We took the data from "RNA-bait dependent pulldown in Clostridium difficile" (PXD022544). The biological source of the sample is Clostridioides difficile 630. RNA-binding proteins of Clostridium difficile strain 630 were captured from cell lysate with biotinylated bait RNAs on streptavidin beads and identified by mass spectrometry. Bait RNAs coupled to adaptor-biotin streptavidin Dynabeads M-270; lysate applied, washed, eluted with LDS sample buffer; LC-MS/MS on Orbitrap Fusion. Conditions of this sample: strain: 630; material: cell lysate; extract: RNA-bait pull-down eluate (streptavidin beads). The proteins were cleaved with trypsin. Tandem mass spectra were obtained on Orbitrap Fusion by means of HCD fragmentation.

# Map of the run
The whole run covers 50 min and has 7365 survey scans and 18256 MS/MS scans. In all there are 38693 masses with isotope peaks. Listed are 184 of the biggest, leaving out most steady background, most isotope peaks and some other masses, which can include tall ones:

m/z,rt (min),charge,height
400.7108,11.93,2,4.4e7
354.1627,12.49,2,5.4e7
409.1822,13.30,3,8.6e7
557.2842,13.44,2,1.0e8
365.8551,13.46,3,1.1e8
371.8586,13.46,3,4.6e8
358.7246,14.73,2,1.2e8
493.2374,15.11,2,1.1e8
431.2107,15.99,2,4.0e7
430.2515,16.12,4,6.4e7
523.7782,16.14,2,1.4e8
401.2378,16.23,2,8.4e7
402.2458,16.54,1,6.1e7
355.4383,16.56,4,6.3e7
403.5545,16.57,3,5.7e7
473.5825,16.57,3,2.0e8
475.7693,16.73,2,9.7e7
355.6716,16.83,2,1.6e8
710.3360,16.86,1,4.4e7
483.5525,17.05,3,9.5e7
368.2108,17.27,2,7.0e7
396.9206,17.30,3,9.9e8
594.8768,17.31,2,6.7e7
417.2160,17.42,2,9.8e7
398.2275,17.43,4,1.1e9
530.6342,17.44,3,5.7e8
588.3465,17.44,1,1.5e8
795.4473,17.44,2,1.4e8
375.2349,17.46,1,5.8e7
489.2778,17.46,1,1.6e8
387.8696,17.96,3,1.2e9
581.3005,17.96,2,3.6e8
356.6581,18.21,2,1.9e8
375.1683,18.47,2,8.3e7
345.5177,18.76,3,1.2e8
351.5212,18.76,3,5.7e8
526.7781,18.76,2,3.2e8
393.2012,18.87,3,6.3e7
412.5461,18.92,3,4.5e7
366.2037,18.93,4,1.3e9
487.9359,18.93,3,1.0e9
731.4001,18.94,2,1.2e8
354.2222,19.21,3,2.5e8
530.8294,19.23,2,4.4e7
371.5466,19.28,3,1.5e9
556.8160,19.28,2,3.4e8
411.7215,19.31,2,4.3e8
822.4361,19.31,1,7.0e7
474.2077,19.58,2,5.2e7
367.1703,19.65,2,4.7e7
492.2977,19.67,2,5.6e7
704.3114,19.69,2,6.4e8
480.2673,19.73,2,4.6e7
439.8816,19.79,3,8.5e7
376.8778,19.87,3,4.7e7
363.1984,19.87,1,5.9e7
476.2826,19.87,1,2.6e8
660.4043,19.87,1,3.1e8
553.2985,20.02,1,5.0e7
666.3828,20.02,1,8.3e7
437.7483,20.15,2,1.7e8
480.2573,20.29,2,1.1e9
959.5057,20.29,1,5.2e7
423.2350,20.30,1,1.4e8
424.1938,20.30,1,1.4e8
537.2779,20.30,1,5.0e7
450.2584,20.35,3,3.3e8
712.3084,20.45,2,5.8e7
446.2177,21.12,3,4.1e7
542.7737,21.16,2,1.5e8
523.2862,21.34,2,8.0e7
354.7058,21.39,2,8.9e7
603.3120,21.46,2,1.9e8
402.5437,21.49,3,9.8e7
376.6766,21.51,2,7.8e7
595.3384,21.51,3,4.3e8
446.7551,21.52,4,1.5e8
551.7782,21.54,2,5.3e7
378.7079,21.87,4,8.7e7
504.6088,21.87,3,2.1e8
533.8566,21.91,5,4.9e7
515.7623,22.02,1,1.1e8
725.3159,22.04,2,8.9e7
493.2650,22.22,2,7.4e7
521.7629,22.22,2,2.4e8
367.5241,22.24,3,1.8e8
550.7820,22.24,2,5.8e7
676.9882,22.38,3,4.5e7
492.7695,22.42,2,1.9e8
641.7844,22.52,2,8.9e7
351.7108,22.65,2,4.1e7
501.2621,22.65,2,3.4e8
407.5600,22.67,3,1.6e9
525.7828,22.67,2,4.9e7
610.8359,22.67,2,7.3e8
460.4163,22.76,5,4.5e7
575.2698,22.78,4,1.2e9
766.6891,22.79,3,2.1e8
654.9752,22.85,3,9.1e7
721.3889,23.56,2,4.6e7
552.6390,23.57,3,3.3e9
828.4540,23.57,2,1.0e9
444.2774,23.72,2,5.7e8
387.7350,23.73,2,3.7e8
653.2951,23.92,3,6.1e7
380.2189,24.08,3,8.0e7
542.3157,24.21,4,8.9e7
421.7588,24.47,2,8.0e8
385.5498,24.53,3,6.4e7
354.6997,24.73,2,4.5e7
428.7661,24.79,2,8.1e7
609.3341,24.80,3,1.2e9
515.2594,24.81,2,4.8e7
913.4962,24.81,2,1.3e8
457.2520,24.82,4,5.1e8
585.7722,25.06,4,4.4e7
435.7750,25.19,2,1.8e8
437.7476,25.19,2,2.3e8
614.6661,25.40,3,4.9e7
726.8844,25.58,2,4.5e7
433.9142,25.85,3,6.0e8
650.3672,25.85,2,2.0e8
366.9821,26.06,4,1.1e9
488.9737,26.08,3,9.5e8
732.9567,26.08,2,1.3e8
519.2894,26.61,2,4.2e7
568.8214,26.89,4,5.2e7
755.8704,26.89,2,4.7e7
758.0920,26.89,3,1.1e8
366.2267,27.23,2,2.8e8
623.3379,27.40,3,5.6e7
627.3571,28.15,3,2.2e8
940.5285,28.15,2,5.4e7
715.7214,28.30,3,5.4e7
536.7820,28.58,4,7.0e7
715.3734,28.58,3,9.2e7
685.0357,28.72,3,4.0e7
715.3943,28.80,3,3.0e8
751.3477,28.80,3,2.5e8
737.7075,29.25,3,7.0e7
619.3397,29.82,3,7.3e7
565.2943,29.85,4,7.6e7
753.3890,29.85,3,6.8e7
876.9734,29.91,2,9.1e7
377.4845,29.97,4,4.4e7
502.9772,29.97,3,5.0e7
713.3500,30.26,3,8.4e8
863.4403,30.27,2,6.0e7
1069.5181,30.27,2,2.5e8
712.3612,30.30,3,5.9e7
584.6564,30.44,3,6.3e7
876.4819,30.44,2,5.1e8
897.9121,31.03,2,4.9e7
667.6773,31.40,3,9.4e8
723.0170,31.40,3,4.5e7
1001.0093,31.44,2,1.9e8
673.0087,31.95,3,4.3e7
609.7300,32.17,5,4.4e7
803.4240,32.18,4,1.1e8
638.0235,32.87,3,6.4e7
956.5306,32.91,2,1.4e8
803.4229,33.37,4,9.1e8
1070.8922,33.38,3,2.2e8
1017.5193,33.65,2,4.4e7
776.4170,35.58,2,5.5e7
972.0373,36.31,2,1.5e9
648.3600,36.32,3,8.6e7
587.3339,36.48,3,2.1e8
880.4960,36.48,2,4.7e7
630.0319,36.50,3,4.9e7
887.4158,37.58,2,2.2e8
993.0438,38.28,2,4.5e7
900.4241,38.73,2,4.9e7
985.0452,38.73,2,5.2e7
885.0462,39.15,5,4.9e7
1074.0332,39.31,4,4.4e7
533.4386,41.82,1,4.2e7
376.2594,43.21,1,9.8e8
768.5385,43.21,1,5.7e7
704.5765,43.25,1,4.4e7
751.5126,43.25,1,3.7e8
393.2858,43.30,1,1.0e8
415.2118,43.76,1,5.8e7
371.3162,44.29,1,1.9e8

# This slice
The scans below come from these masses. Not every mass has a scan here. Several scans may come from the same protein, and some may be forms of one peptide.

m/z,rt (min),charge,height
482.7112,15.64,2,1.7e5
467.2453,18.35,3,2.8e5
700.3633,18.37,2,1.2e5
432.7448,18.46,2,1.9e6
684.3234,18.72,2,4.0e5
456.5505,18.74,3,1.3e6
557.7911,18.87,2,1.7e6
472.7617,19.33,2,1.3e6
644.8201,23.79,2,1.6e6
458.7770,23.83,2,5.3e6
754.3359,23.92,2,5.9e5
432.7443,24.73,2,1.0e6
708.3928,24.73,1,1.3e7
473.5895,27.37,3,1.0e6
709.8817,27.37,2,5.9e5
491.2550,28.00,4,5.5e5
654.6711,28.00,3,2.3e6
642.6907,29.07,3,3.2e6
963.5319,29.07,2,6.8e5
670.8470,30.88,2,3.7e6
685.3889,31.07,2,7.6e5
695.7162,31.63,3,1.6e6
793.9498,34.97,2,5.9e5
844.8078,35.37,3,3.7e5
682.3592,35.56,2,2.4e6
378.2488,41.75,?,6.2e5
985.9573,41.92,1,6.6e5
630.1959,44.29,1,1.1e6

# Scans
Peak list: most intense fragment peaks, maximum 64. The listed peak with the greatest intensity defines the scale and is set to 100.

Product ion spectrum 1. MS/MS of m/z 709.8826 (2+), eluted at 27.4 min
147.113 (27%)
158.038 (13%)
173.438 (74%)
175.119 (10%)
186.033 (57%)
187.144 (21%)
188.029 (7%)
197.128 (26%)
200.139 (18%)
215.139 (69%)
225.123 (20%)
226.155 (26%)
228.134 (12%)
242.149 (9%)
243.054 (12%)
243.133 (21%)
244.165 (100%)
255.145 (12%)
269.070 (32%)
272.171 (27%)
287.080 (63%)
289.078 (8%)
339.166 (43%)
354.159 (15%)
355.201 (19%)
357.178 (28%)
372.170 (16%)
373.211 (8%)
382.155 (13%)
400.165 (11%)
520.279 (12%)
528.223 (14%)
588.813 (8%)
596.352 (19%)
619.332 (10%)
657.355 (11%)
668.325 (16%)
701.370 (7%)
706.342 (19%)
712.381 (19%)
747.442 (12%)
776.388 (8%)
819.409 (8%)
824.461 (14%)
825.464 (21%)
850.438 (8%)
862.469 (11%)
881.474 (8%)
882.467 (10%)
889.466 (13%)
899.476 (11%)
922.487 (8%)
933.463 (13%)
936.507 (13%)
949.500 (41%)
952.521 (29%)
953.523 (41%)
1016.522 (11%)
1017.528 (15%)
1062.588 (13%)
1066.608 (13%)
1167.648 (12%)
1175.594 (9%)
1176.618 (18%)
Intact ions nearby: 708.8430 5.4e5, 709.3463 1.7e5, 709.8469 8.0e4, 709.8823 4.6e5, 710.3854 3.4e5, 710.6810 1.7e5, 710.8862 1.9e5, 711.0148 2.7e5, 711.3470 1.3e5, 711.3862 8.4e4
Peptide candidates:
1. ELNLSDKVFEPK [99%]
Source protein: ATP-dependent DNA helicase PcrA (pcrA, Q18D66)
Explained peaks: 244.165: y2+; 215.139: a2+; 339.166: b3-H2O+; 949.500: y8+; 357.178: b3+; 147.113: y1+; 226.155: y2-H2O+; 243.133: b2+; 225.123: b2-H2O+; 355.201: y3-H2O+; 1176.618: y10+; 1062.588: y9+; 520.279: y4+; 747.442: y6+; 862.469: y7+; 899.476: b8+; 882.467: b8-NH3+; 1175.594: b10+; 881.474: b8-H2O+; 588.813: y10++; 373.211: y3+; 701.370: prec-NH3++

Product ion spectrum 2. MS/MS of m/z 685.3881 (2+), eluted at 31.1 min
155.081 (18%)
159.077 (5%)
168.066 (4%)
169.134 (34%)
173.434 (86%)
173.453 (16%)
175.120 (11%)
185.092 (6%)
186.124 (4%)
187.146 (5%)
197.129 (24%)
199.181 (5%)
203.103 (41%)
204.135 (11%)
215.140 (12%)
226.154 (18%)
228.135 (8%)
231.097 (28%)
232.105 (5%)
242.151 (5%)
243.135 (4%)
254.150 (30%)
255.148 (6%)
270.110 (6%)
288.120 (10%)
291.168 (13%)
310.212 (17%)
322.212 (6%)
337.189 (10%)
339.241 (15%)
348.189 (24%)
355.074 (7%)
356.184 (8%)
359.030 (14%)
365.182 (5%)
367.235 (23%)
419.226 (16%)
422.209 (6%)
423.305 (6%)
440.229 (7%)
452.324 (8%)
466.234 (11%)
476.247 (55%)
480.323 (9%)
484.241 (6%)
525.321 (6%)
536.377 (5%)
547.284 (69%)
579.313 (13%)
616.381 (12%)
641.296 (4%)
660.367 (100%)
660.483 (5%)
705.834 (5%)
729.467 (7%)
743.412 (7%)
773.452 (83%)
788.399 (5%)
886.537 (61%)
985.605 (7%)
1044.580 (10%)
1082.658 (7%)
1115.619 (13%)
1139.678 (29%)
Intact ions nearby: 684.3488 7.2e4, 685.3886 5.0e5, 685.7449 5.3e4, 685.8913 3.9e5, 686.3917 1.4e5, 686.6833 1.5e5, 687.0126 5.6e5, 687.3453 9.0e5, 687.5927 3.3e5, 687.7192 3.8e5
Peptide candidates:
1. TEGPVLILAGAGSGK [99%]
Source protein: ATP-dependent DNA helicase PcrA (pcrA, Q18D66)
Explained peaks: 660.367: y8+; 773.452: y9+; 547.284: y7+; 886.537: y10+; 476.247: y6+; 203.103: a2+; 169.134: internal PV-CO; 254.150: internal GPV; 1139.678: y13+; 231.097: b2+; 348.189: y4+; 197.129: internal PV; 367.235: internal GPVL; 155.081: internal GP; 310.212: internal PVL; 419.226: y5+; 579.313: b6-H2O+; 291.168: y3+; 466.234: b5-H2O+; 204.135: y2+; 288.120: b3+; 1082.658: y12+; 985.605: y11+; 484.241: b5+; 270.110: b3-H2O+; 536.377: internal PVLIL; 242.151: internal LAG; 186.124: y2-H2O+

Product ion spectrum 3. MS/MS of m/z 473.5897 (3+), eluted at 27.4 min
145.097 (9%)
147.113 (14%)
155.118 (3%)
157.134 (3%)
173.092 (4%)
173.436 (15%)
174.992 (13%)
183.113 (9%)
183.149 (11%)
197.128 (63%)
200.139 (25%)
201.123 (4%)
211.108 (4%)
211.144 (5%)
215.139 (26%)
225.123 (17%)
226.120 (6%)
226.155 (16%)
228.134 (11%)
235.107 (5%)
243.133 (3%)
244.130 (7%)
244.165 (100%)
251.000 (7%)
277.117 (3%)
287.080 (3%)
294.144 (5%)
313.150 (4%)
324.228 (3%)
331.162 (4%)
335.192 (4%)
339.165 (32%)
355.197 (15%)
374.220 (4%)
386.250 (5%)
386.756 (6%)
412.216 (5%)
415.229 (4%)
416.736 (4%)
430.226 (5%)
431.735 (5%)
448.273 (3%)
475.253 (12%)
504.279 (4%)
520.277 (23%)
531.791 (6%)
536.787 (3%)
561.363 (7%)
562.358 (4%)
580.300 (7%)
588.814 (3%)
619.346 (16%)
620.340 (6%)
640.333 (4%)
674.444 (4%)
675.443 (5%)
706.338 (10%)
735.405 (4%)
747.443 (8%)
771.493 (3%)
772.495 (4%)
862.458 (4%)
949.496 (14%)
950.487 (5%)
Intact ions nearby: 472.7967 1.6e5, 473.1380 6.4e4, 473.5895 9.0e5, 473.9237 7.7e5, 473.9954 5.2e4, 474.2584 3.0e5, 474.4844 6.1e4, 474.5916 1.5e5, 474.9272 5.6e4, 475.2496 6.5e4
Same neutral mass as scan 1, at another charge and at about the same time. The peaks in common include scan 1's b2+, y1+, y2+, y4+, y6+, y7+, y8+ and y10++.
Peptide candidates:
1. ELNLSDKVFEPK [99%]
Source protein: ATP-dependent DNA helicase PcrA (pcrA, Q18D66)
Explained peaks: 244.165: y2+; 339.165: b3-H2O+; 215.139: a2+; 200.139: internal LN-CO; 520.277: y4+; 225.123: b2-H2O+; 226.155: y2-H2O+; 619.346: y5+; 355.197: y3-H2O+; 147.113: y1+; 949.496: y8+; 475.253: y8++; 228.134: internal LN; 183.113: internal LS-H2O; 747.443: y6+; 580.300: y10-NH3++; 244.130: internal DK; 531.791: y9++; 431.735: y7++; 430.226: internal SDKV; 313.150: internal SDK-H2O; 862.458: y7+; 374.220: y6++; 504.279: internal KVFE; 201.123: internal LS; 331.162: internal SDK; 277.117: internal FE; 588.814: y10++; 243.133: b2+

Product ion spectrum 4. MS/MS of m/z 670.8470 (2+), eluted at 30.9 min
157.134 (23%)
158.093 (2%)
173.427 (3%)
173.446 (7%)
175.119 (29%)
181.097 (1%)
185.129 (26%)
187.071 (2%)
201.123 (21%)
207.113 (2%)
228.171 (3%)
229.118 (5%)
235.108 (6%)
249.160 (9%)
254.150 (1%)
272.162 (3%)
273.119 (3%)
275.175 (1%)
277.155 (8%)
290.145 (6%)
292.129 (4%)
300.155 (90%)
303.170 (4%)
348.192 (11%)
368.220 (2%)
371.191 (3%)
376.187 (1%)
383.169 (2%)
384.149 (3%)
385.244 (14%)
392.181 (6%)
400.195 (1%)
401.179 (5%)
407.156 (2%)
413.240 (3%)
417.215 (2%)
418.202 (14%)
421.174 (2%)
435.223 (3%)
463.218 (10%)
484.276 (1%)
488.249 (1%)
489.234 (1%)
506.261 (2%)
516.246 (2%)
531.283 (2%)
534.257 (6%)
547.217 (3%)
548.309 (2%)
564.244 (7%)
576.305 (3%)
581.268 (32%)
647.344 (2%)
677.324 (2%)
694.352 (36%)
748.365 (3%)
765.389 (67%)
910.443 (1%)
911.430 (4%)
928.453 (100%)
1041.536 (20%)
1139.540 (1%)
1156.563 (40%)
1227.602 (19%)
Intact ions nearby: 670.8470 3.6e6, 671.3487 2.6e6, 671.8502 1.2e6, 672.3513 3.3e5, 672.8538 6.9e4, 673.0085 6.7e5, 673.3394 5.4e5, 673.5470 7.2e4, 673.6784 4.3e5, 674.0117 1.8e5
Peptide candidates:
1. IADIYALYQDR [99%]
Source protein: ATP-dependent DNA helicase PcrA (pcrA, Q18D66)
Explained peaks: 928.453: y7+; 300.155: b3+; 765.389: y6+; 1156.563: y9+; 694.352: y5+; 581.268: y4+; 175.119: y1+; 185.129: b2+; 157.134: a2+; 201.123: internal DI-CO; 1041.536: y8+; 1227.602: y10+; 385.244: a4+; 418.202: y3+; 348.192: internal IYA; 463.218: internal ADIY; 249.160: internal IY-CO; 277.155: internal IY; 564.244: y4-NH3+; 235.108: internal YA; 290.145: y2+; 392.181: internal DIY; 401.179: y3-NH3+; 229.118: internal DI; 292.129: internal YQ; 911.430: y7-NH3+; 272.162: a3+; 413.240: b4+; 273.119: y2-NH3+; 576.305: b5+; 748.365: y6-NH3+; 207.113: internal YA-CO; 677.324: y5-NH3+; 158.093: y1-NH3+; 647.344: b6+; 548.309: a5+; 407.156: internal YQD; 187.071: internal AD; 1139.540: y9-NH3+; 400.195: y3-H2O+; 910.443: y7-H2O+

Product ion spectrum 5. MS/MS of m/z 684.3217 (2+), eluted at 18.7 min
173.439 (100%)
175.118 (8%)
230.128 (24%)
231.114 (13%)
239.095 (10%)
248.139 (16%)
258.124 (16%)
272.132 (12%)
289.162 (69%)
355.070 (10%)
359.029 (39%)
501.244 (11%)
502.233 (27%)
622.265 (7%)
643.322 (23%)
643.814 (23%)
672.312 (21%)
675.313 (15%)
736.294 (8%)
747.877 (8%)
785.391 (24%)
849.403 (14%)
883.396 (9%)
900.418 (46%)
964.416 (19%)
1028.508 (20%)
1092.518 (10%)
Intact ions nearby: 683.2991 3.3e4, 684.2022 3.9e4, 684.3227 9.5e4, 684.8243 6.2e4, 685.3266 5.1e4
Peptide candidates:
1. QFKDINM[Oxidation]ADNR [99%]
Source protein: ATP-dependent DNA helicase PcrA (pcrA, Q18D66)
Explained peaks: 289.162: y2+; 900.418: y8-CH4SO+; 502.233: b4-NH3+; 785.391: y7-CH4SO+; 1028.508: y9-CH4SO+; 964.416: y8+; 258.124: b2-H2O+; 248.139: a2+; 675.313: prec-H2O++; 849.403: y7+; 272.132: y2-NH3+; 501.244: b4-H2O+; 1092.518: y9+; 736.294: y6+; 175.118: y1+; 622.265: y5+

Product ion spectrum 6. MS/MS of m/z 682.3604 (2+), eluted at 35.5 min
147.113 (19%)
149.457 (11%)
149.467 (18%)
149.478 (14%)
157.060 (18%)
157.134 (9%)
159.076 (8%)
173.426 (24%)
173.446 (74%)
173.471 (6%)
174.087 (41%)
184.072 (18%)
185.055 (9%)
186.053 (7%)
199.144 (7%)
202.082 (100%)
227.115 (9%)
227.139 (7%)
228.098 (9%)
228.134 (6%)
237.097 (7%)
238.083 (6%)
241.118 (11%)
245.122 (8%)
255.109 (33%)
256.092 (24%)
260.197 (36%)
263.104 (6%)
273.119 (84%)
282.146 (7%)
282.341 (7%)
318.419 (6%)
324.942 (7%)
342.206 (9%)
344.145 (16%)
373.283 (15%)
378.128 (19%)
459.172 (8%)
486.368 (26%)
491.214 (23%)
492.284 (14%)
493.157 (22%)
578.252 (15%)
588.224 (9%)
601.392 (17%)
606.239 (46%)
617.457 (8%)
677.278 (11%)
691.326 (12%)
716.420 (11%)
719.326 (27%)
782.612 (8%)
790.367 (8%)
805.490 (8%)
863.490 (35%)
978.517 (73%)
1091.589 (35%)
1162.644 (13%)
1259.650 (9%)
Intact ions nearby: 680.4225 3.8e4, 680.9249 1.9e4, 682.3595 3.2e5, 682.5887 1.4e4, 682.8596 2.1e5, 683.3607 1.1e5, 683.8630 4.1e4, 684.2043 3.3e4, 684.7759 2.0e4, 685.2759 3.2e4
Peptide candidates:
1. NSALDFDDLILK [99%]
Source protein: ATP-dependent DNA helicase PcrA (pcrA, Q18D66)
Explained peaks: 202.082: b2+; 273.119: b3+; 978.517: y8+; 174.087: a2+; 260.197: y2+; 1091.589: y9+; 863.490: y7+; 255.109: b3-H2O+; 486.368: y4+; 256.092: b3-NH3+; 491.214: internal LDFD; 493.157: internal DFDD; 147.113: y1+; 378.128: internal DFD; 184.072: b2-H2O+; 601.392: y5+; 344.145: internal DDL; 373.283: y3+; 1162.644: y10+; 716.420: y6+; 185.055: b2-NH3+; 159.076: internal SA; 245.122: a3+; 263.104: internal DF

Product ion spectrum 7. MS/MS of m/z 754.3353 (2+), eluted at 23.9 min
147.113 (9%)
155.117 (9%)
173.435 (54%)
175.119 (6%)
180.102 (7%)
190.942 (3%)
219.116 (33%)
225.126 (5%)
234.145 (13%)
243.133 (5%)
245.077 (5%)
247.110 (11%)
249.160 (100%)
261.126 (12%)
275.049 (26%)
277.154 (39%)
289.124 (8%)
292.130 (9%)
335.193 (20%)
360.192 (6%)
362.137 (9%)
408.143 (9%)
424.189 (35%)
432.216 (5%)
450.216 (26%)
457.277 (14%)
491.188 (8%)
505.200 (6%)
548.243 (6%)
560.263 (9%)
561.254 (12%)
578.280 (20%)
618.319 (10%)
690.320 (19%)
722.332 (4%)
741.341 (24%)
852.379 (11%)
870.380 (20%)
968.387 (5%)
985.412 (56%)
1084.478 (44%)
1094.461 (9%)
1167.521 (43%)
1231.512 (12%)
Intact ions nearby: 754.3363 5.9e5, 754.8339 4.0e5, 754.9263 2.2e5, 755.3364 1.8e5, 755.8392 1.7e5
Peptide candidates:
1. YIM[Oxidation]VDEYQDTSK [99%]
Source protein: ATP-dependent DNA helicase PcrA (pcrA, Q18D66)
Explained peaks: 249.160: a2+; 985.412: y8+; 1084.478: y9+; 1167.521: y10-CH4SO+; 277.154: b2+; 424.189: b3+; 219.116: internal M[Oxidation]V-CO; 450.216: y4+; 741.341: y6+; 870.380: y7+; 578.280: y5+; 335.193: y3+; 234.145: y2+; 261.126: internal IM[Oxidation]; 1231.512: y10+; 561.254: y5-NH3+; 247.110: internal M[Oxidation]V; 852.379: y7-H2O+; 147.113: y1+; 292.130: internal YQ; 408.143: internal DEY; 560.263: y5-H2O+; 362.137: internal M[Oxidation]VD; 360.192: b3-CH4SO+; 968.387: y8-NH3+; 245.077: internal DE; 722.332: prec-CH4SO++

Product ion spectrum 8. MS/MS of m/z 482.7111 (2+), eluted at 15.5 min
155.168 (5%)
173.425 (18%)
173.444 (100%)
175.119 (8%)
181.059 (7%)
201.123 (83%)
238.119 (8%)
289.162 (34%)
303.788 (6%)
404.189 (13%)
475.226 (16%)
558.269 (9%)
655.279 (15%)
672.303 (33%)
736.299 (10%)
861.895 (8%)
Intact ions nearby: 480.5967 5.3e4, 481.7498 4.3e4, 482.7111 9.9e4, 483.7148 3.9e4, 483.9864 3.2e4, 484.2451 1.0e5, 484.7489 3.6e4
Relative to scan 5, this peptide measures about 403.22 Da lighter. The peaks in common include scan 5's y1+, y2+ and y6+.
Peptide candidates:
1. DINM[Oxidation]ADNR [99%]
Source protein: ATP-dependent DNA helicase PcrA (pcrA, Q18D66)
Explained peaks: 201.123: a2+; 289.162: y2+; 672.303: y6-CH4SO+; 475.226: y4+; 404.189: y3+; 736.299: y6+; 175.119: y1+; 238.119: y4++

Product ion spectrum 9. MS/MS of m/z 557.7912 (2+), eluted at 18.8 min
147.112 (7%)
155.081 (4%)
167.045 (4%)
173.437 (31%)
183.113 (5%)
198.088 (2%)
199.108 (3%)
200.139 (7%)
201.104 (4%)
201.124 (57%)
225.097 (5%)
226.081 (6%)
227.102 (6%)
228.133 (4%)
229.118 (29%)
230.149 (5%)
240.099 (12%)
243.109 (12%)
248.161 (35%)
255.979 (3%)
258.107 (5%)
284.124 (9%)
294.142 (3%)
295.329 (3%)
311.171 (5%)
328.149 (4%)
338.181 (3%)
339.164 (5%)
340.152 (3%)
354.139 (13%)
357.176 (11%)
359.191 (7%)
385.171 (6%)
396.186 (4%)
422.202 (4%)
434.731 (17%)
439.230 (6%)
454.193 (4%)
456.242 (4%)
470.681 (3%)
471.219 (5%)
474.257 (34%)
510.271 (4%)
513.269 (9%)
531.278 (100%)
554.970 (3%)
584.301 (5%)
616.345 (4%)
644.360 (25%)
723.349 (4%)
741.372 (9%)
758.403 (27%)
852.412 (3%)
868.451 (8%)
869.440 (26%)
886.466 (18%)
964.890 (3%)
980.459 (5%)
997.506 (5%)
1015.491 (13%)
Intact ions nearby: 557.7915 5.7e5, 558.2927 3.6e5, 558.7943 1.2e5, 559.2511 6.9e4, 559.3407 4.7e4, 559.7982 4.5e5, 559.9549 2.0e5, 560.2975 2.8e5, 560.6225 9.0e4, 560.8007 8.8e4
Peptide candidates:
1. VEQNIGPETK [99%]
Source protein: ATP-dependent DNA helicase PcrA (pcrA, Q18D66)
Explained peaks: 531.278: y5+; 201.124: a2+; 248.161: y2+; 474.257: y4+; 229.118: b2+; 758.403: y7+; 869.440: y8-NH3+; 644.360: y6+; 886.466: y8+; 434.731: y8-H2O++; 1015.491: y9+; 240.099: internal EQ-H2O; 243.109: internal QN; 357.176: b3+; 513.269: y5-H2O+; 284.124: internal GPE; 741.372: y7-NH3+; 868.451: y8-H2O+; 359.191: y3-H2O+; 200.139: internal NI-CO; 147.112: y1+; 227.102: internal PE; 385.171: internal GPET; 339.164: b3-H2O+; 258.107: internal EQ; 997.506: y9-H2O+; 471.219: b4+; 230.149: y2-H2O+; 584.301: b5+; 228.133: internal NI; 155.081: internal GP; 454.193: b4-NH3+; 328.149: internal PET; 456.242: y4-H2O+; 199.108: internal PE-CO; 340.152: b3-NH3+

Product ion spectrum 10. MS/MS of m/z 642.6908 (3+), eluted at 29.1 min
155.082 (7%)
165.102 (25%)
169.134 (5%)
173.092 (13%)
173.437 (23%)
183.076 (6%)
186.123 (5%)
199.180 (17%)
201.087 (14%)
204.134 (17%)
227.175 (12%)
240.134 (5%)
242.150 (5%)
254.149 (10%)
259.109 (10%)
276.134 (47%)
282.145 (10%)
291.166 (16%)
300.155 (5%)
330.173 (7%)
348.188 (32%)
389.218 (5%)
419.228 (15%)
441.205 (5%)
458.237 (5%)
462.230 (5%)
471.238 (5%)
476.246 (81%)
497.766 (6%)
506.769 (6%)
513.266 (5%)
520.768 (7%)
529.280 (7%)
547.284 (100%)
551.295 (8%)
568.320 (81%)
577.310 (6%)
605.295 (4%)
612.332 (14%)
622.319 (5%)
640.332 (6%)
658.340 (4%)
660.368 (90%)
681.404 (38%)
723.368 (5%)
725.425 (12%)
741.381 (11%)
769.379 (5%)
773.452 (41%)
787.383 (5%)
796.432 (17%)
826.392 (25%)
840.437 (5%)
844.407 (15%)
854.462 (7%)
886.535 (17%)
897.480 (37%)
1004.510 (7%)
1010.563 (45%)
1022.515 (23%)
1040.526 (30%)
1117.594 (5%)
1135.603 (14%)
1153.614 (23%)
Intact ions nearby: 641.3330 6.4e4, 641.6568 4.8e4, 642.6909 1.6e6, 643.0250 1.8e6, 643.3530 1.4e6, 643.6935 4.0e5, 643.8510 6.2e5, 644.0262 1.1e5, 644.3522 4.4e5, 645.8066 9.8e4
Relative to scan 2, the neutral mass is about 556.29 Da heavier. Shared peaks include that scan's y3+, y4+, y5+, y6+, y7+, y8+, y9+ and y10+. Moved by the same mass: that scan's b2+ to 787.383 (b7+ here), b3+ to 844.407 (b8+ here), b5+ to 1040.526 (b10+ here).
Peptide candidates:
1. EAVEKTEGPVLILAGAGSGK [99%]
Source protein: ATP-dependent DNA helicase PcrA (pcrA, Q18D66)
Explained peaks: 547.284: y7+; 660.368: y8+; 476.246: y6+; 773.452: y9+; 348.188: y4+; 1040.526: b10+; 826.392: b8-H2O+; 1153.614: b11+; 1022.515: b10-H2O+; 199.180: internal LI-CO; 204.134: y2+; 886.535: y10+; 291.166: y3+; 844.407: b8+; 419.228: y5+; 201.087: b2+; 1135.603: b11-H2O+; 173.092: a2+; 227.175: internal LI; 254.149: internal GPV; 282.145: b3-H2O+; 330.173: y4-H2O+; 520.768: b10++; 155.082: internal GP; 577.310: b11++; 640.332: b6-H2O+; 183.076: b2-H2O+; 458.237: y6-H2O+; 769.379: b7-H2O+; 242.150: internal LAG; 186.123: y2-H2O+; 787.383: b7+; 462.230: b9-H2O++; 300.155: b3+; 658.340: b6+
Probably co-isolated: FQLTDIPPAQR (2+, m/z 643.35): 276.134: b2+; 389.218: b3+; 568.320: y5+; 605.295: b5+; 681.404: y6+; 796.432: y7+; 897.480: y8+; 1010.563: y9+

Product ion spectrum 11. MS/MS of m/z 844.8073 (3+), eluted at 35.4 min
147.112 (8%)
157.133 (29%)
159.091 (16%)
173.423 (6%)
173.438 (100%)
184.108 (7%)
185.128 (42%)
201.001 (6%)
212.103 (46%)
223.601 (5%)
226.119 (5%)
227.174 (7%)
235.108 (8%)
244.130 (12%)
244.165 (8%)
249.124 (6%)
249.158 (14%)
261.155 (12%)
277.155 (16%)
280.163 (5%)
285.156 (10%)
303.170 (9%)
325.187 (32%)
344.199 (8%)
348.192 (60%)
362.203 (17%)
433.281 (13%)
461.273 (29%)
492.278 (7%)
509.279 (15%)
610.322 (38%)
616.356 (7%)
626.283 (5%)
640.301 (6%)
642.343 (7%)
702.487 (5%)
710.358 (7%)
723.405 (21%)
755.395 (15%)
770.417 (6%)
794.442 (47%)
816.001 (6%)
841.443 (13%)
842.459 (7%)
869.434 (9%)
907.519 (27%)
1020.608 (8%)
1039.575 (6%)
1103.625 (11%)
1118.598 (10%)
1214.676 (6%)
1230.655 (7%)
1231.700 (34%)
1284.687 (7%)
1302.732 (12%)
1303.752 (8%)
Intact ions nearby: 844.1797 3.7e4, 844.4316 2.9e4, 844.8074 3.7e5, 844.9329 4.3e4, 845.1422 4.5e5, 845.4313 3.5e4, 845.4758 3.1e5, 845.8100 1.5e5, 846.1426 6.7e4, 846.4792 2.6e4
Peptide candidates:
1. IAYLIEDKGVQAPNILAITFTNK [99%]
Source protein: ATP-dependent DNA helicase PcrA (pcrA, Q18D66)
Explained peaks: 348.192: b3+; 794.442: y7+; 212.103: internal PN; 185.128: b2+; 610.322: y5+; 1231.700: y11+; 325.187: internal PNI; 157.133: a2+; 461.273: b4+; 907.519: y8+; 723.405: y6+; 362.203: y3+; 277.155: internal YL; 509.279: y4+; 249.158: internal YL-CO; 433.281: a4+; 1302.732: y12+; 244.130: y2-NH3+; 261.155: y2+; 285.156: internal GVQ; 147.112: y1+; 344.199: y3-H2O+; 1020.608: y9+; 235.108: internal AY; 227.174: internal LI; 184.108: internal PN-CO; 616.356: y11++; 1284.687: b12-NH3+; 642.343: b12-H2O++; 1230.655: b11+; 1214.676: y11-NH3+; 249.124: internal TF

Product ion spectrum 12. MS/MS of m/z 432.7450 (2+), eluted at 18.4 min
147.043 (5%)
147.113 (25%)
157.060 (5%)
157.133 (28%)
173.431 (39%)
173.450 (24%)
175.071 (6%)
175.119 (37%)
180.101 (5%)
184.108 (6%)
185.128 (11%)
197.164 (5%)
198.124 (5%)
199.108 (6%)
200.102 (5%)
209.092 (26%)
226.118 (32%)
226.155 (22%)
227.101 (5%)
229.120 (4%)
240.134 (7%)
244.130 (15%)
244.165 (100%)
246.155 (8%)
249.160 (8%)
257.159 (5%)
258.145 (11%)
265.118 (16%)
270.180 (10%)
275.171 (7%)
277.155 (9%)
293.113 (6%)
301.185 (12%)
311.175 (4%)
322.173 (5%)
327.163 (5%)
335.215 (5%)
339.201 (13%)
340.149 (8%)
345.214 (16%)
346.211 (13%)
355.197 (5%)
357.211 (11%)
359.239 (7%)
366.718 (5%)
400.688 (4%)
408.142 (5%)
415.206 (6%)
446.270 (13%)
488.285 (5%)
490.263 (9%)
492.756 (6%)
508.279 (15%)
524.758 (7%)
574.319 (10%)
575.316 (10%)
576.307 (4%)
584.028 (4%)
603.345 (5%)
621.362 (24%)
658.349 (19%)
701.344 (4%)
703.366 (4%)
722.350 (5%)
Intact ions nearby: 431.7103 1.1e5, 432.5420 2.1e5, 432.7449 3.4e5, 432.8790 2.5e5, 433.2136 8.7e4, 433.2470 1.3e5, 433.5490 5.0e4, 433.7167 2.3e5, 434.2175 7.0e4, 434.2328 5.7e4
Peptide candidates:
1. DKLYTPK [98%]
Source protein: ATP-dependent DNA helicase PcrA (pcrA, Q18D66)
Explained peaks: 244.165: y2+; 226.118: b2-H2O+; 147.113: y1+; 621.362: y5+; 226.155: y2-H2O+; 345.214: y3+; 244.130: b2+; 508.279: y4+; 339.201: b3-H2O+; 357.211: b3+; 490.263: y4-H2O+; 227.101: b2-NH3+; 603.345: y5-H2O+; 366.718: y6-NH3++; 701.344: b6-NH3+

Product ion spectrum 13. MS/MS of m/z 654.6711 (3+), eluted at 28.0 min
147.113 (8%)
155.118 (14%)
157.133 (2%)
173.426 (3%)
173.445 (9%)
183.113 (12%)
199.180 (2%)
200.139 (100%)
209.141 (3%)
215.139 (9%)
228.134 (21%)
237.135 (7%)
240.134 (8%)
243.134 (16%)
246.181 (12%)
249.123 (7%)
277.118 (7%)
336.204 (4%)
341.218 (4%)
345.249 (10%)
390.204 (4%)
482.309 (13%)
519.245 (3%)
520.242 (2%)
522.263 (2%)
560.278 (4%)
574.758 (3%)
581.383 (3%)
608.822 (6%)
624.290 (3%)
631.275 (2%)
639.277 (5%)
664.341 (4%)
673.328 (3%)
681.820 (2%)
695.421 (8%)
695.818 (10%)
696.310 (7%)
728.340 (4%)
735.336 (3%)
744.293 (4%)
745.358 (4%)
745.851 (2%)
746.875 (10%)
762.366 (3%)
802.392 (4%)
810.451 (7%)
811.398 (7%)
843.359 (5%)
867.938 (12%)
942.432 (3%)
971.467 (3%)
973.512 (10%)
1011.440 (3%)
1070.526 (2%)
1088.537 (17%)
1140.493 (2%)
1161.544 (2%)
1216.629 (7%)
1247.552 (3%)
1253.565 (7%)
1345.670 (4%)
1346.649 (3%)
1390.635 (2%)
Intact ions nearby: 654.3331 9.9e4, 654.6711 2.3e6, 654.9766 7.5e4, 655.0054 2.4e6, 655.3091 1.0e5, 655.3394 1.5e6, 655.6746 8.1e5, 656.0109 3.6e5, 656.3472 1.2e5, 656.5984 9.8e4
Peptide candidates:
1. NILEFEKDYDNVHVVK [99%]
Source protein: ATP-dependent DNA helicase PcrA (pcrA, Q18D66)
Explained peaks: 200.139: a2+; 228.134: b2+; 1088.537: y9+; 243.134: internal LE; 482.309: y4+; 246.181: y2+; 867.938: y14++; 973.512: y8+; 746.875: y12++; 345.249: y3+; 215.139: internal LE-CO; 695.421: y6+; 147.113: y1+; 249.123: internal EF-CO; 810.451: y7+; 1216.629: y10+; 237.135: internal VH; 811.398: y13++; 277.118: internal EF; 608.822: y10++; 341.218: b3+; 390.204: internal LEF; 802.392: y13-H2O++; 1345.670: y11+; 664.341: y11-H2O++; 336.204: internal VHV; 209.141: internal VH-CO; 581.383: y5+; 519.245: internal LEFE; 520.242: internal FEKD; 1070.526: y9-H2O+

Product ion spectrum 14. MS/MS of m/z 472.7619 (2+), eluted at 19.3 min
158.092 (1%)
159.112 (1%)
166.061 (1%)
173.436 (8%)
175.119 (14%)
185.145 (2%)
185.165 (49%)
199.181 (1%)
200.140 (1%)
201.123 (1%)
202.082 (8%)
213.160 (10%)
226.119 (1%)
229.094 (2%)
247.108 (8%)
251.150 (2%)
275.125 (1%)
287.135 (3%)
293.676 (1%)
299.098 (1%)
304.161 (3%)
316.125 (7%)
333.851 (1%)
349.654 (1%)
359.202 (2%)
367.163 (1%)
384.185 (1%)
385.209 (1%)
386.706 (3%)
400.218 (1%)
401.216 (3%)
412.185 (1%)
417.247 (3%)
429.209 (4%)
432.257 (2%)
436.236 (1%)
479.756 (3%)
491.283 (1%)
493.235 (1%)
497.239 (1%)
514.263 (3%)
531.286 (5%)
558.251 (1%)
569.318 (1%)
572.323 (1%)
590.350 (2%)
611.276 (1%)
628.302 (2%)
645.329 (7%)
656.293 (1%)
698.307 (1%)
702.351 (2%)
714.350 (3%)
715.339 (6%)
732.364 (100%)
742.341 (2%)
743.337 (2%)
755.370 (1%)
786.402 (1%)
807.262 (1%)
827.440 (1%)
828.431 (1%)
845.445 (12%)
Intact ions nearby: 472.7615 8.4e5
Peptide candidates:
1. VISNNIER [99%]
Source protein: ATP-dependent DNA helicase PcrA (pcrA, Q18D66)
Explained peaks: 732.364: y6+; 185.165: a2+; 175.119: y1+; 845.445: y7+; 213.160: b2+; 202.082: internal SN; 316.125: internal SNN; 645.329: y5+; 715.339: y6-NH3+; 531.286: y4+; 429.209: internal ISNN; 514.263: y4-NH3+; 287.135: y2-NH3+; 304.161: y2+; 417.247: y3+; 714.350: y6-H2O+; 628.302: y5-NH3+; 229.094: internal NN; 158.092: y1-NH3+; 827.440: y7-H2O+; 201.123: internal IS; 400.218: y3-NH3+

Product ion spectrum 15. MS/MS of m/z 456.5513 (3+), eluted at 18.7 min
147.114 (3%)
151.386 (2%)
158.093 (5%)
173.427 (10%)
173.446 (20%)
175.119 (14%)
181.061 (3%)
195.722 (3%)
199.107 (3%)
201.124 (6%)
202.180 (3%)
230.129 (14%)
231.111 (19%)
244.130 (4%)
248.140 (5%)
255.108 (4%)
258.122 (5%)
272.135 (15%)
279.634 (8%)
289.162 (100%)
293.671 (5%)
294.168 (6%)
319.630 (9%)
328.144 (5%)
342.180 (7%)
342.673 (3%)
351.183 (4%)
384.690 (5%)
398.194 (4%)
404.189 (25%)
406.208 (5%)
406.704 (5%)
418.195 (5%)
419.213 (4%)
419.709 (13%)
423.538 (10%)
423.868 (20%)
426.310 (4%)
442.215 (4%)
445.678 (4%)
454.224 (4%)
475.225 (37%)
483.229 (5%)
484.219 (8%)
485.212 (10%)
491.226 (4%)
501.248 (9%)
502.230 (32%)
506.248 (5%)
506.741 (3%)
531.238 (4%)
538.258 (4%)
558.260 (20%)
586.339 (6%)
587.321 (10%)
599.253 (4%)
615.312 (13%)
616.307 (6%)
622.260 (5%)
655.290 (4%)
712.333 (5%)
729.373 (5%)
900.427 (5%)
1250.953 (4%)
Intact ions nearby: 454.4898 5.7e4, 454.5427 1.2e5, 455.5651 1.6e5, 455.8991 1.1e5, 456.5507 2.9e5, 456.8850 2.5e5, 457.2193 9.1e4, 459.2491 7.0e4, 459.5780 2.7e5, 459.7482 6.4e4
The same neutral mass as scan 5, in a different charge state and at about the same time. The peaks in common include scan 5's y1+, y2+ and y5+.
Peptide candidates:
1. QFKDINM[Oxidation]ADNR [99%]
Source protein: ATP-dependent DNA helicase PcrA (pcrA, Q18D66)
Explained peaks: 289.162: y2+; 475.225: y4+; 502.230: b4-NH3+; 404.189: y3+; 558.260: y5-CH4SO+; 272.135: y2-NH3+; 175.119: y1+; 615.312: b5-NH3+; 501.248: b4-H2O+; 258.122: b2-H2O+; 622.260: y5+; 158.093: y1-NH3+; 248.140: a2+; 531.238: b9-H2O++; 244.130: internal KD

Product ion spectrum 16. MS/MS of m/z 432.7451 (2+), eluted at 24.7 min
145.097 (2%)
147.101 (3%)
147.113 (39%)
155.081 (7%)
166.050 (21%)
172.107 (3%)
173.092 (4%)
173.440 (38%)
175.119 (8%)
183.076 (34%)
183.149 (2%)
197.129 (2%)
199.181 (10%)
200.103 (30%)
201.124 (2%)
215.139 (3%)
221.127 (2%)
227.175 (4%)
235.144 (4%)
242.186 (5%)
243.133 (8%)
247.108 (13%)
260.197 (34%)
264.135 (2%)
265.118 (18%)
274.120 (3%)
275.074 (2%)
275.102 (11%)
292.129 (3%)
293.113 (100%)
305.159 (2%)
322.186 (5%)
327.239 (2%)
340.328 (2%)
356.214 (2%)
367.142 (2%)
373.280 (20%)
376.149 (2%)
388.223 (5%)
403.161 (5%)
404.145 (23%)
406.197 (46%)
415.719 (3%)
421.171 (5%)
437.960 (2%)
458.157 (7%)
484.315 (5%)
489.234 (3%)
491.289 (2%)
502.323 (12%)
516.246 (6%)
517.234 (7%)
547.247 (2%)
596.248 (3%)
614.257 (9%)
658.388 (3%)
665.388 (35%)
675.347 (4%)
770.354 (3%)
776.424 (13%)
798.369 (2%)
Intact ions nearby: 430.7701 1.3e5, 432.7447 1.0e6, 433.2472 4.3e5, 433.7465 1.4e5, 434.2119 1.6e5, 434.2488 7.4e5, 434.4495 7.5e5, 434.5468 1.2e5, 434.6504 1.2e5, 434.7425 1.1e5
Peptide candidates:
1. AQYELIK [98%]
Source protein: ATP-dependent DNA helicase PcrA (pcrA, Q18D66)
Explained peaks: 406.197: internal YEL; 147.113: y1+; 665.388: y5+; 183.076: b2-NH3+; 260.197: y2+; 200.103: b2+; 373.280: y3+; 776.424: y6-NH3+; 502.323: y4+; 484.315: y4-H2O+; 403.161: internal QYE-H2O; 242.186: y2-H2O+; 388.223: y6-H2O++; 421.171: internal QYE; 172.107: a2+

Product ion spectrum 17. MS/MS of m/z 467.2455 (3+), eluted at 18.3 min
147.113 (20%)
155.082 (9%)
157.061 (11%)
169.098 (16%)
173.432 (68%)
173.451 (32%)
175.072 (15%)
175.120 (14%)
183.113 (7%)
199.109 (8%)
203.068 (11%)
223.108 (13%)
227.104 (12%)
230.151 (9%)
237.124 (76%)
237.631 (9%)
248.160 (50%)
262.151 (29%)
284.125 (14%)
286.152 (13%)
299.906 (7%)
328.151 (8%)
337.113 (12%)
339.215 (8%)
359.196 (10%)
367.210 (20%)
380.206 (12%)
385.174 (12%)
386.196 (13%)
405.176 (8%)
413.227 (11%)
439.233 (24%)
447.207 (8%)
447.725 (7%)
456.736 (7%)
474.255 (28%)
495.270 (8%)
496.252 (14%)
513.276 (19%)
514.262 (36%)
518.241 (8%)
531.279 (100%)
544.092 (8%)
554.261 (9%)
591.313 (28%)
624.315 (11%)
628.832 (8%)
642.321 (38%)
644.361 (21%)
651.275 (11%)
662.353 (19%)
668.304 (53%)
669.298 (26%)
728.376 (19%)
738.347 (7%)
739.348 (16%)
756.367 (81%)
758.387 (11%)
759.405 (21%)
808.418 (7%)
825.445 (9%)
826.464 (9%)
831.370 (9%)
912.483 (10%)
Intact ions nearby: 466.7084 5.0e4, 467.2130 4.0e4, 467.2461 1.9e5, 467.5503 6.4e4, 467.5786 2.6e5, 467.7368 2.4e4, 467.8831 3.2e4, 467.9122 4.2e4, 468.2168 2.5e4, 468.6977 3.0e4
Against scan 9, the neutral mass is about 285.15 Da heavier. Recurring here: that scan's y1+, y2+, y4+, y5+ and y6+. Moved by the same mass: that scan's b2+ to 514.262 (b4+ here), b3+ to 642.321 (b5+ here), b4+ to 756.367 (b6+ here).
Peptide candidates:
1. ERVEQNIGPETK [99%]
Source protein: ATP-dependent DNA helicase PcrA (pcrA, Q18D66)
Explained peaks: 531.279: y5+; 756.367: b6+; 248.160: y2+; 642.321: b5+; 514.262: b4+; 474.255: y4+; 644.361: y6+; 147.113: y1+; 367.210: b3-H2O+; 513.276: internal RVEQ; 739.348: b6-NH3+; 284.125: internal GPE; 496.252: b4-H2O+; 286.152: b2+; 385.174: internal GPET; 227.104: internal PE; 624.315: b5-H2O+; 359.196: y3-H2O+; 230.151: y2-H2O+; 237.631: y4++; 155.082: internal GP; 199.109: internal PE-CO; 328.151: internal PET; 738.347: b6-H2O+

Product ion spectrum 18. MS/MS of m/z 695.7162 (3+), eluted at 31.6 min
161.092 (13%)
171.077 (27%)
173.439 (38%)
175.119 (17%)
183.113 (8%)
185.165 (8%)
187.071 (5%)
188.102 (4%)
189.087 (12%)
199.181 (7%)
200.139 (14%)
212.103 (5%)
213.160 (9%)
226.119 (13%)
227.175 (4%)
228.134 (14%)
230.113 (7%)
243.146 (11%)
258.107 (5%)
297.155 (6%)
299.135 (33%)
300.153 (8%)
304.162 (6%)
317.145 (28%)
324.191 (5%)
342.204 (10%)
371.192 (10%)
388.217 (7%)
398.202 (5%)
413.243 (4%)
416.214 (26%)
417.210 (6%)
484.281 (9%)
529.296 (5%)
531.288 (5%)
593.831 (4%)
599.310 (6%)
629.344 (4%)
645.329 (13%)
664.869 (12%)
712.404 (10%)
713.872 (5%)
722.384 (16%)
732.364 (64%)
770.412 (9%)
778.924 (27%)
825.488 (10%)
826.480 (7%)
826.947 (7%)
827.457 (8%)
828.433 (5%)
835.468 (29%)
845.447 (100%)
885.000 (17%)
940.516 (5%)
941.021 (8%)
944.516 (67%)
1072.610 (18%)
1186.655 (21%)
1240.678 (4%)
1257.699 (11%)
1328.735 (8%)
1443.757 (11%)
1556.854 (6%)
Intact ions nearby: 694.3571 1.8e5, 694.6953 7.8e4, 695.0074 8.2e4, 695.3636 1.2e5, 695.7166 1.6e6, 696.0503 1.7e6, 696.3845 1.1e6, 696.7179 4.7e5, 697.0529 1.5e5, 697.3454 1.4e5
Relative to scan 14, this peptide measures about 1140.62 Da heavier. The peaks in common include scan 14's y1+, y2+, y4+, y5+, y6+ and y7+.
Peptide candidates:
1. STQVILDAANKVISNNIER [99%]
Source protein: ATP-dependent DNA helicase PcrA (pcrA, Q18D66)
Explained peaks: 845.447: y7+; 944.516: y8+; 732.364: y6+; 299.135: b3-H2O+; 835.468: y15++; 317.145: b3+; 778.924: y14++; 171.077: b2-H2O+; 416.214: b4+; 1186.655: y10+; 1072.610: y9+; 175.119: y1+; 885.000: y16++; 722.384: y13++; 228.134: internal QV; 200.139: internal QV-CO; 161.092: a2+; 645.329: y5+; 189.087: b2+; 664.869: y12++; 1257.699: y11+; 243.146: internal NK; 1443.757: y13+; 342.204: internal ILD; 371.192: internal LDAA; 213.160: internal VI; 770.412: y14-NH3++; 1328.735: y12+; 185.165: internal VI-CO; 941.021: y17-NH3++ isotope; 300.153: internal LDA; 826.947: y15-NH3++; 230.113: internal TQ; 199.181: internal IL-CO; 388.217: a4+; 304.162: y2+; 258.107: internal DAA; 940.516: y17-NH3++; 187.071: internal DA; 212.103: internal TQ-H2O; 713.872: y13-NH3++; 529.296: b5+; 531.288: y4+; 398.202: b4-H2O+; 413.243: internal ILDA; 227.175: internal IL; 629.344: y11++; 593.831: y10++

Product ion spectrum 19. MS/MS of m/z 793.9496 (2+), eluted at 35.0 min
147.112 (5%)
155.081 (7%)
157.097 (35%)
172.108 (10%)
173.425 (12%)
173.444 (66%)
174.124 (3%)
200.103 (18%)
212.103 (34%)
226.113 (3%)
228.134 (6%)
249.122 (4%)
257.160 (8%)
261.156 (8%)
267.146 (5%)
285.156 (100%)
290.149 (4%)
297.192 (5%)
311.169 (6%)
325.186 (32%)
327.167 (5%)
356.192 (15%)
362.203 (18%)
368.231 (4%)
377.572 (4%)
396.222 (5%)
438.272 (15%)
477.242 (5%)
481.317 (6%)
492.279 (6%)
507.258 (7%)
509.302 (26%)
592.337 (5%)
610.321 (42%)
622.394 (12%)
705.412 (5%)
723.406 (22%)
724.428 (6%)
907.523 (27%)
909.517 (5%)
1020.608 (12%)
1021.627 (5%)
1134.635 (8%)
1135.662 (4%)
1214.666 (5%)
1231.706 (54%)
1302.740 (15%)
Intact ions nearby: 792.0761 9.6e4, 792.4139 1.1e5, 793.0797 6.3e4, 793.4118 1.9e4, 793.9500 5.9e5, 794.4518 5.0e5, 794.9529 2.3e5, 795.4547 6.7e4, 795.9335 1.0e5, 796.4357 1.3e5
Relative to scan 11, this peptide measures about 945.52 Da lighter. Shared peaks include scan 11's y2+, y3+, y5+, y6+, y8+, y9+, y11+ and y12+.
Peptide candidates:
1. GVQAPNILAITFTNK [99%]
Source protein: ATP-dependent DNA helicase PcrA (pcrA, Q18D66)
Explained peaks: 285.156: b3+; 1231.706: y11+; 610.321: y5+; 157.097: b2+; 212.103: internal PN; 325.186: internal PNI; 907.523: y8+; 723.406: y6+; 362.203: y3+; 200.103: internal QA; 438.272: internal PNIL; 1302.740: y12+; 356.192: b4+; 1020.608: y9+; 622.394: internal PNILAI; 172.108: internal QA-CO; 261.156: y2+; 257.160: a3+; 228.134: internal VQ; 147.112: y1+; 267.146: b3-H2O+; 396.222: internal VQAP; 249.122: internal TF

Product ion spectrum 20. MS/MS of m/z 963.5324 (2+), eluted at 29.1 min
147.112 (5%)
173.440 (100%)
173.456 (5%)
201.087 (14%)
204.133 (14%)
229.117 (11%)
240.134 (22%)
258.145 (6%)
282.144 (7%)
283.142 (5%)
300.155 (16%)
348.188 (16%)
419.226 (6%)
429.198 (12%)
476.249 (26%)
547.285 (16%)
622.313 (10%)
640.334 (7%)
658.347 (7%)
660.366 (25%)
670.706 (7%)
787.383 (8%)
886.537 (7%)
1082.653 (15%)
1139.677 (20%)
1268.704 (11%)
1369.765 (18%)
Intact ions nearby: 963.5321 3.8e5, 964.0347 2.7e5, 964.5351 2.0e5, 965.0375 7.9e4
The same neutral mass as scan 10, at another charge and at about the same time. The peaks in common include scan 10's b7+, y2+, y4+, y5+, y6+, y7+, y8+ and y10+.
Peptide candidates:
1. EAVEKTEGPVLILAGAGSGK [99%]
Source protein: ATP-dependent DNA helicase PcrA (pcrA, Q18D66)
Explained peaks: 476.249: y6+; 660.366: y8+; 240.134: internal EK-H2O; 1139.677: y13+; 1369.765: y15+; 348.188: y4+; 300.155: b3+; 547.285: y7+; 1082.653: y12+; 201.087: b2+; 204.133: y2+; 429.198: b4+; 1268.704: y14+; 229.117: internal VE; 787.383: b7+; 658.347: b6+; 282.144: b3-H2O+; 886.537: y10+; 640.334: b6-H2O+; 419.226: y5+; 258.145: internal EK; 147.112: y1+

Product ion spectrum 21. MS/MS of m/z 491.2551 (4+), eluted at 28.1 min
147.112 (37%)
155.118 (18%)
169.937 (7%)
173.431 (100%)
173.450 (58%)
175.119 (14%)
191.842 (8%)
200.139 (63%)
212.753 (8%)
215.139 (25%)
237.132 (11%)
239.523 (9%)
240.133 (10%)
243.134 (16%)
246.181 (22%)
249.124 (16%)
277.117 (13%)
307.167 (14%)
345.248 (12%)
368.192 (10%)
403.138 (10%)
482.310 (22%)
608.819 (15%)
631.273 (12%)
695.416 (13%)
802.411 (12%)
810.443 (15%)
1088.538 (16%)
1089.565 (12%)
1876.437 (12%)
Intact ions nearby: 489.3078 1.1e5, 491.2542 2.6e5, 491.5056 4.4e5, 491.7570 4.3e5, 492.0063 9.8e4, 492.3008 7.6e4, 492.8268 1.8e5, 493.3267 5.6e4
The same neutral mass as scan 13, at another charge and at about the same time. Recurring here: scan 13's y1+, y2+, y3+, y4+, y6+, y7+, y9+ and y10++.
Peptide candidates:
1. NILEFEKDYDNVHVVK [99%]
Source protein: ATP-dependent DNA helicase PcrA (pcrA, Q18D66)
Explained peaks: 200.139: a2+; 147.112: y1+; 482.310: y4+; 246.181: y2+; 1088.538: y9+; 608.819: y10++; 810.443: y7+; 695.416: y6+; 345.248: y3+

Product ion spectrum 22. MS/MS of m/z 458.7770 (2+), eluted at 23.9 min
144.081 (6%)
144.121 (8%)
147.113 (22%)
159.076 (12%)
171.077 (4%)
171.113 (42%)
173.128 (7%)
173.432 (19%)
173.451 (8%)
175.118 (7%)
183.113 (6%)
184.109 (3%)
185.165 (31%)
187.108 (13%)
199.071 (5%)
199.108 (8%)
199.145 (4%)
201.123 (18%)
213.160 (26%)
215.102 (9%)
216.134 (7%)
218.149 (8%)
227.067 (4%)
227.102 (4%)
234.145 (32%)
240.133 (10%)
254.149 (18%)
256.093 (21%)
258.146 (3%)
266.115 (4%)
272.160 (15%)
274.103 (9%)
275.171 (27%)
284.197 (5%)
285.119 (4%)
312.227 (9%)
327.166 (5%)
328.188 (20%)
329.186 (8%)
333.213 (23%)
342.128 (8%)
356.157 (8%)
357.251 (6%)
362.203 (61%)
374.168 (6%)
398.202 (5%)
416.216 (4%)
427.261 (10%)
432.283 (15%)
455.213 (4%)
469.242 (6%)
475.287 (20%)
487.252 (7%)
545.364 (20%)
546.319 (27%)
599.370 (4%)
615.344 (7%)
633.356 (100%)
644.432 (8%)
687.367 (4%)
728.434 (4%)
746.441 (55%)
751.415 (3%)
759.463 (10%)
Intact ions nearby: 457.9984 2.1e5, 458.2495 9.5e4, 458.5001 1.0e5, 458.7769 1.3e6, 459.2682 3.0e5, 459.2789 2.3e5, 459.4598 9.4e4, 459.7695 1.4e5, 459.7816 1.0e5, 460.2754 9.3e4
Peptide candidates:
1. AVISAISGAK [99%]
Source protein: ATP-dependent DNA helicase PcrA (pcrA, Q18D66)
Explained peaks: 633.356: y7+; 362.203: y4+; 746.441: y8+; 171.113: b2+; 185.165: internal VI-CO; 275.171: y3+; 546.319: y6+; 213.160: internal VI; 147.113: y1+; 475.287: y5+; 201.123: y2-NH3+; 254.149: internal ISA-H2O; 272.160: internal ISA; 218.149: y2+; 615.344: y7-H2O+; 284.197: b3+; 728.434: y8-H2O+; 258.146: y3-NH3+
Probably co-isolated: GTDVLVVSK (2+, m/z 459.27): 159.076: b2+; 234.145: y2+; 274.103: b3+; 333.213: y3+; 432.283: y4+; 545.364: y5+; 644.432: y6+; 759.463: y7+

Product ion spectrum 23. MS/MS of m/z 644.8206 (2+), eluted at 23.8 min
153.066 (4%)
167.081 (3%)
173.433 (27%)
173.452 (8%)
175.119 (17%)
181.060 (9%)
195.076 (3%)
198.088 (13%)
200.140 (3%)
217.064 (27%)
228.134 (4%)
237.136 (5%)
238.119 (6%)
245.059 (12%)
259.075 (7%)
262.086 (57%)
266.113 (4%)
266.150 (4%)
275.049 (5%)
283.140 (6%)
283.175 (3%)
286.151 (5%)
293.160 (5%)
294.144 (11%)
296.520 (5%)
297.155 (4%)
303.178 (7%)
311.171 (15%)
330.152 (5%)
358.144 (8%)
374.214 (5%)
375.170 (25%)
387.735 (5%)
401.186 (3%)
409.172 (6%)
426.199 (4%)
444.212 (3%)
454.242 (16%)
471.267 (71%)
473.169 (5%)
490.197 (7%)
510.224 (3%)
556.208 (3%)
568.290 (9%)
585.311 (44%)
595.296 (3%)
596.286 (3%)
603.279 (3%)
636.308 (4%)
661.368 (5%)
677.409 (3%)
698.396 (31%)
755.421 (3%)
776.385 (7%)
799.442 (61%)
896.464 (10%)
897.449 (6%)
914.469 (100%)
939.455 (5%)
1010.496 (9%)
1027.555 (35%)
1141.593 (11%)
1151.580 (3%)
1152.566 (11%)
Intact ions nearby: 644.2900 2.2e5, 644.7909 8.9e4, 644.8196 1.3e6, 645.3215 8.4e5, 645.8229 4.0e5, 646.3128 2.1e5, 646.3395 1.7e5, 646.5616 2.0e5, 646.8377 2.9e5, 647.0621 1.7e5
Peptide candidates:
1. M[Oxidation]NLDTLNPAQR [99%]
Source protein: ATP-dependent DNA helicase PcrA (pcrA, Q18D66)
Explained peaks: 914.469: y8+; 471.267: y4+; 799.442: y7+; 262.086: b2+; 585.311: y5+; 1027.555: y9+; 698.396: y6+; 375.170: b3+; 175.119: y1+; 454.242: y4-NH3+; 311.171: b3-CH4SO+; 198.088: b2-CH4SO+; 245.059: b2-NH3+; 1141.593: y10+; 896.464: y8-H2O+; 568.290: y5-NH3+; 358.144: b3-NH3+; 490.197: b4+; 303.178: y2+; 283.140: internal NPA; 897.449: y8-NH3+; 286.151: y2-NH3+; 473.169: b4-NH3+; 374.214: y3+; 293.160: y5++; 297.155: internal PAQ; 426.199: b4-CH4SO+; 636.308: prec-NH3++; 228.134: internal NL; 444.212: internal NLDT; 200.140: internal NL-CO

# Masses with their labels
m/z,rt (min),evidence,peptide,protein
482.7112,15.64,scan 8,DINM[Oxidation]ADNR,pcrA
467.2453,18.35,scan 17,ERVEQNIGPETK,pcrA
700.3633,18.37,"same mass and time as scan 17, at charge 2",ERVEQNIGPETK,pcrA
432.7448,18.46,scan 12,DKLYTPK,pcrA
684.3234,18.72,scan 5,QFKDINM[Oxidation]ADNR,pcrA
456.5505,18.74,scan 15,QFKDINM[Oxidation]ADNR,pcrA
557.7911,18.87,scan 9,VEQNIGPETK,pcrA
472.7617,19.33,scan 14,VISNNIER,pcrA
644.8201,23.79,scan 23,M[Oxidation]NLDTLNPAQR,pcrA
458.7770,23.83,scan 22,AVISAISGAK,pcrA
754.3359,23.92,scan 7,YIM[Oxidation]VDEYQDTSK,pcrA
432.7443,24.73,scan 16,AQYELIK,pcrA
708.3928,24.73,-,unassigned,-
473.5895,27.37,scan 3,ELNLSDKVFEPK,pcrA
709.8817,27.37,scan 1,ELNLSDKVFEPK,pcrA
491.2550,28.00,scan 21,NILEFEKDYDNVHVVK,pcrA
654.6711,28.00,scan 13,NILEFEKDYDNVHVVK,pcrA
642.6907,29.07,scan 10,EAVEKTEGPVLILAGAGSGK,pcrA
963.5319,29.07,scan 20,EAVEKTEGPVLILAGAGSGK,pcrA
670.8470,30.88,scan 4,IADIYALYQDR,pcrA
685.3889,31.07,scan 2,TEGPVLILAGAGSGK,pcrA
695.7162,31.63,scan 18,STQVILDAANKVISNNIER,pcrA
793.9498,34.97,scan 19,GVQAPNILAITFTNK,pcrA
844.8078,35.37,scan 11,IAYLIEDKGVQAPNILAITFTNK,pcrA
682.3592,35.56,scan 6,NSALDFDDLILK,pcrA
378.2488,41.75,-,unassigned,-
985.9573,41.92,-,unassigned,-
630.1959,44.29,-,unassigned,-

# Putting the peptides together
- Scans 1, 2, 3, 4, 5, 6, 7, 8, 9, 10, 11, 12, 13, 14, 15, 16, 17, 18, 19, 20, 21, 22 and 23: 19 peptides of ATP-dependent DNA helicase PcrA (pcrA, Q18D66). These scans cover residues 1-31, 39-61, 68-79, 125-164, 168-178, 182-193, 214-232, 261-276 and 283-301 of its 754 residues.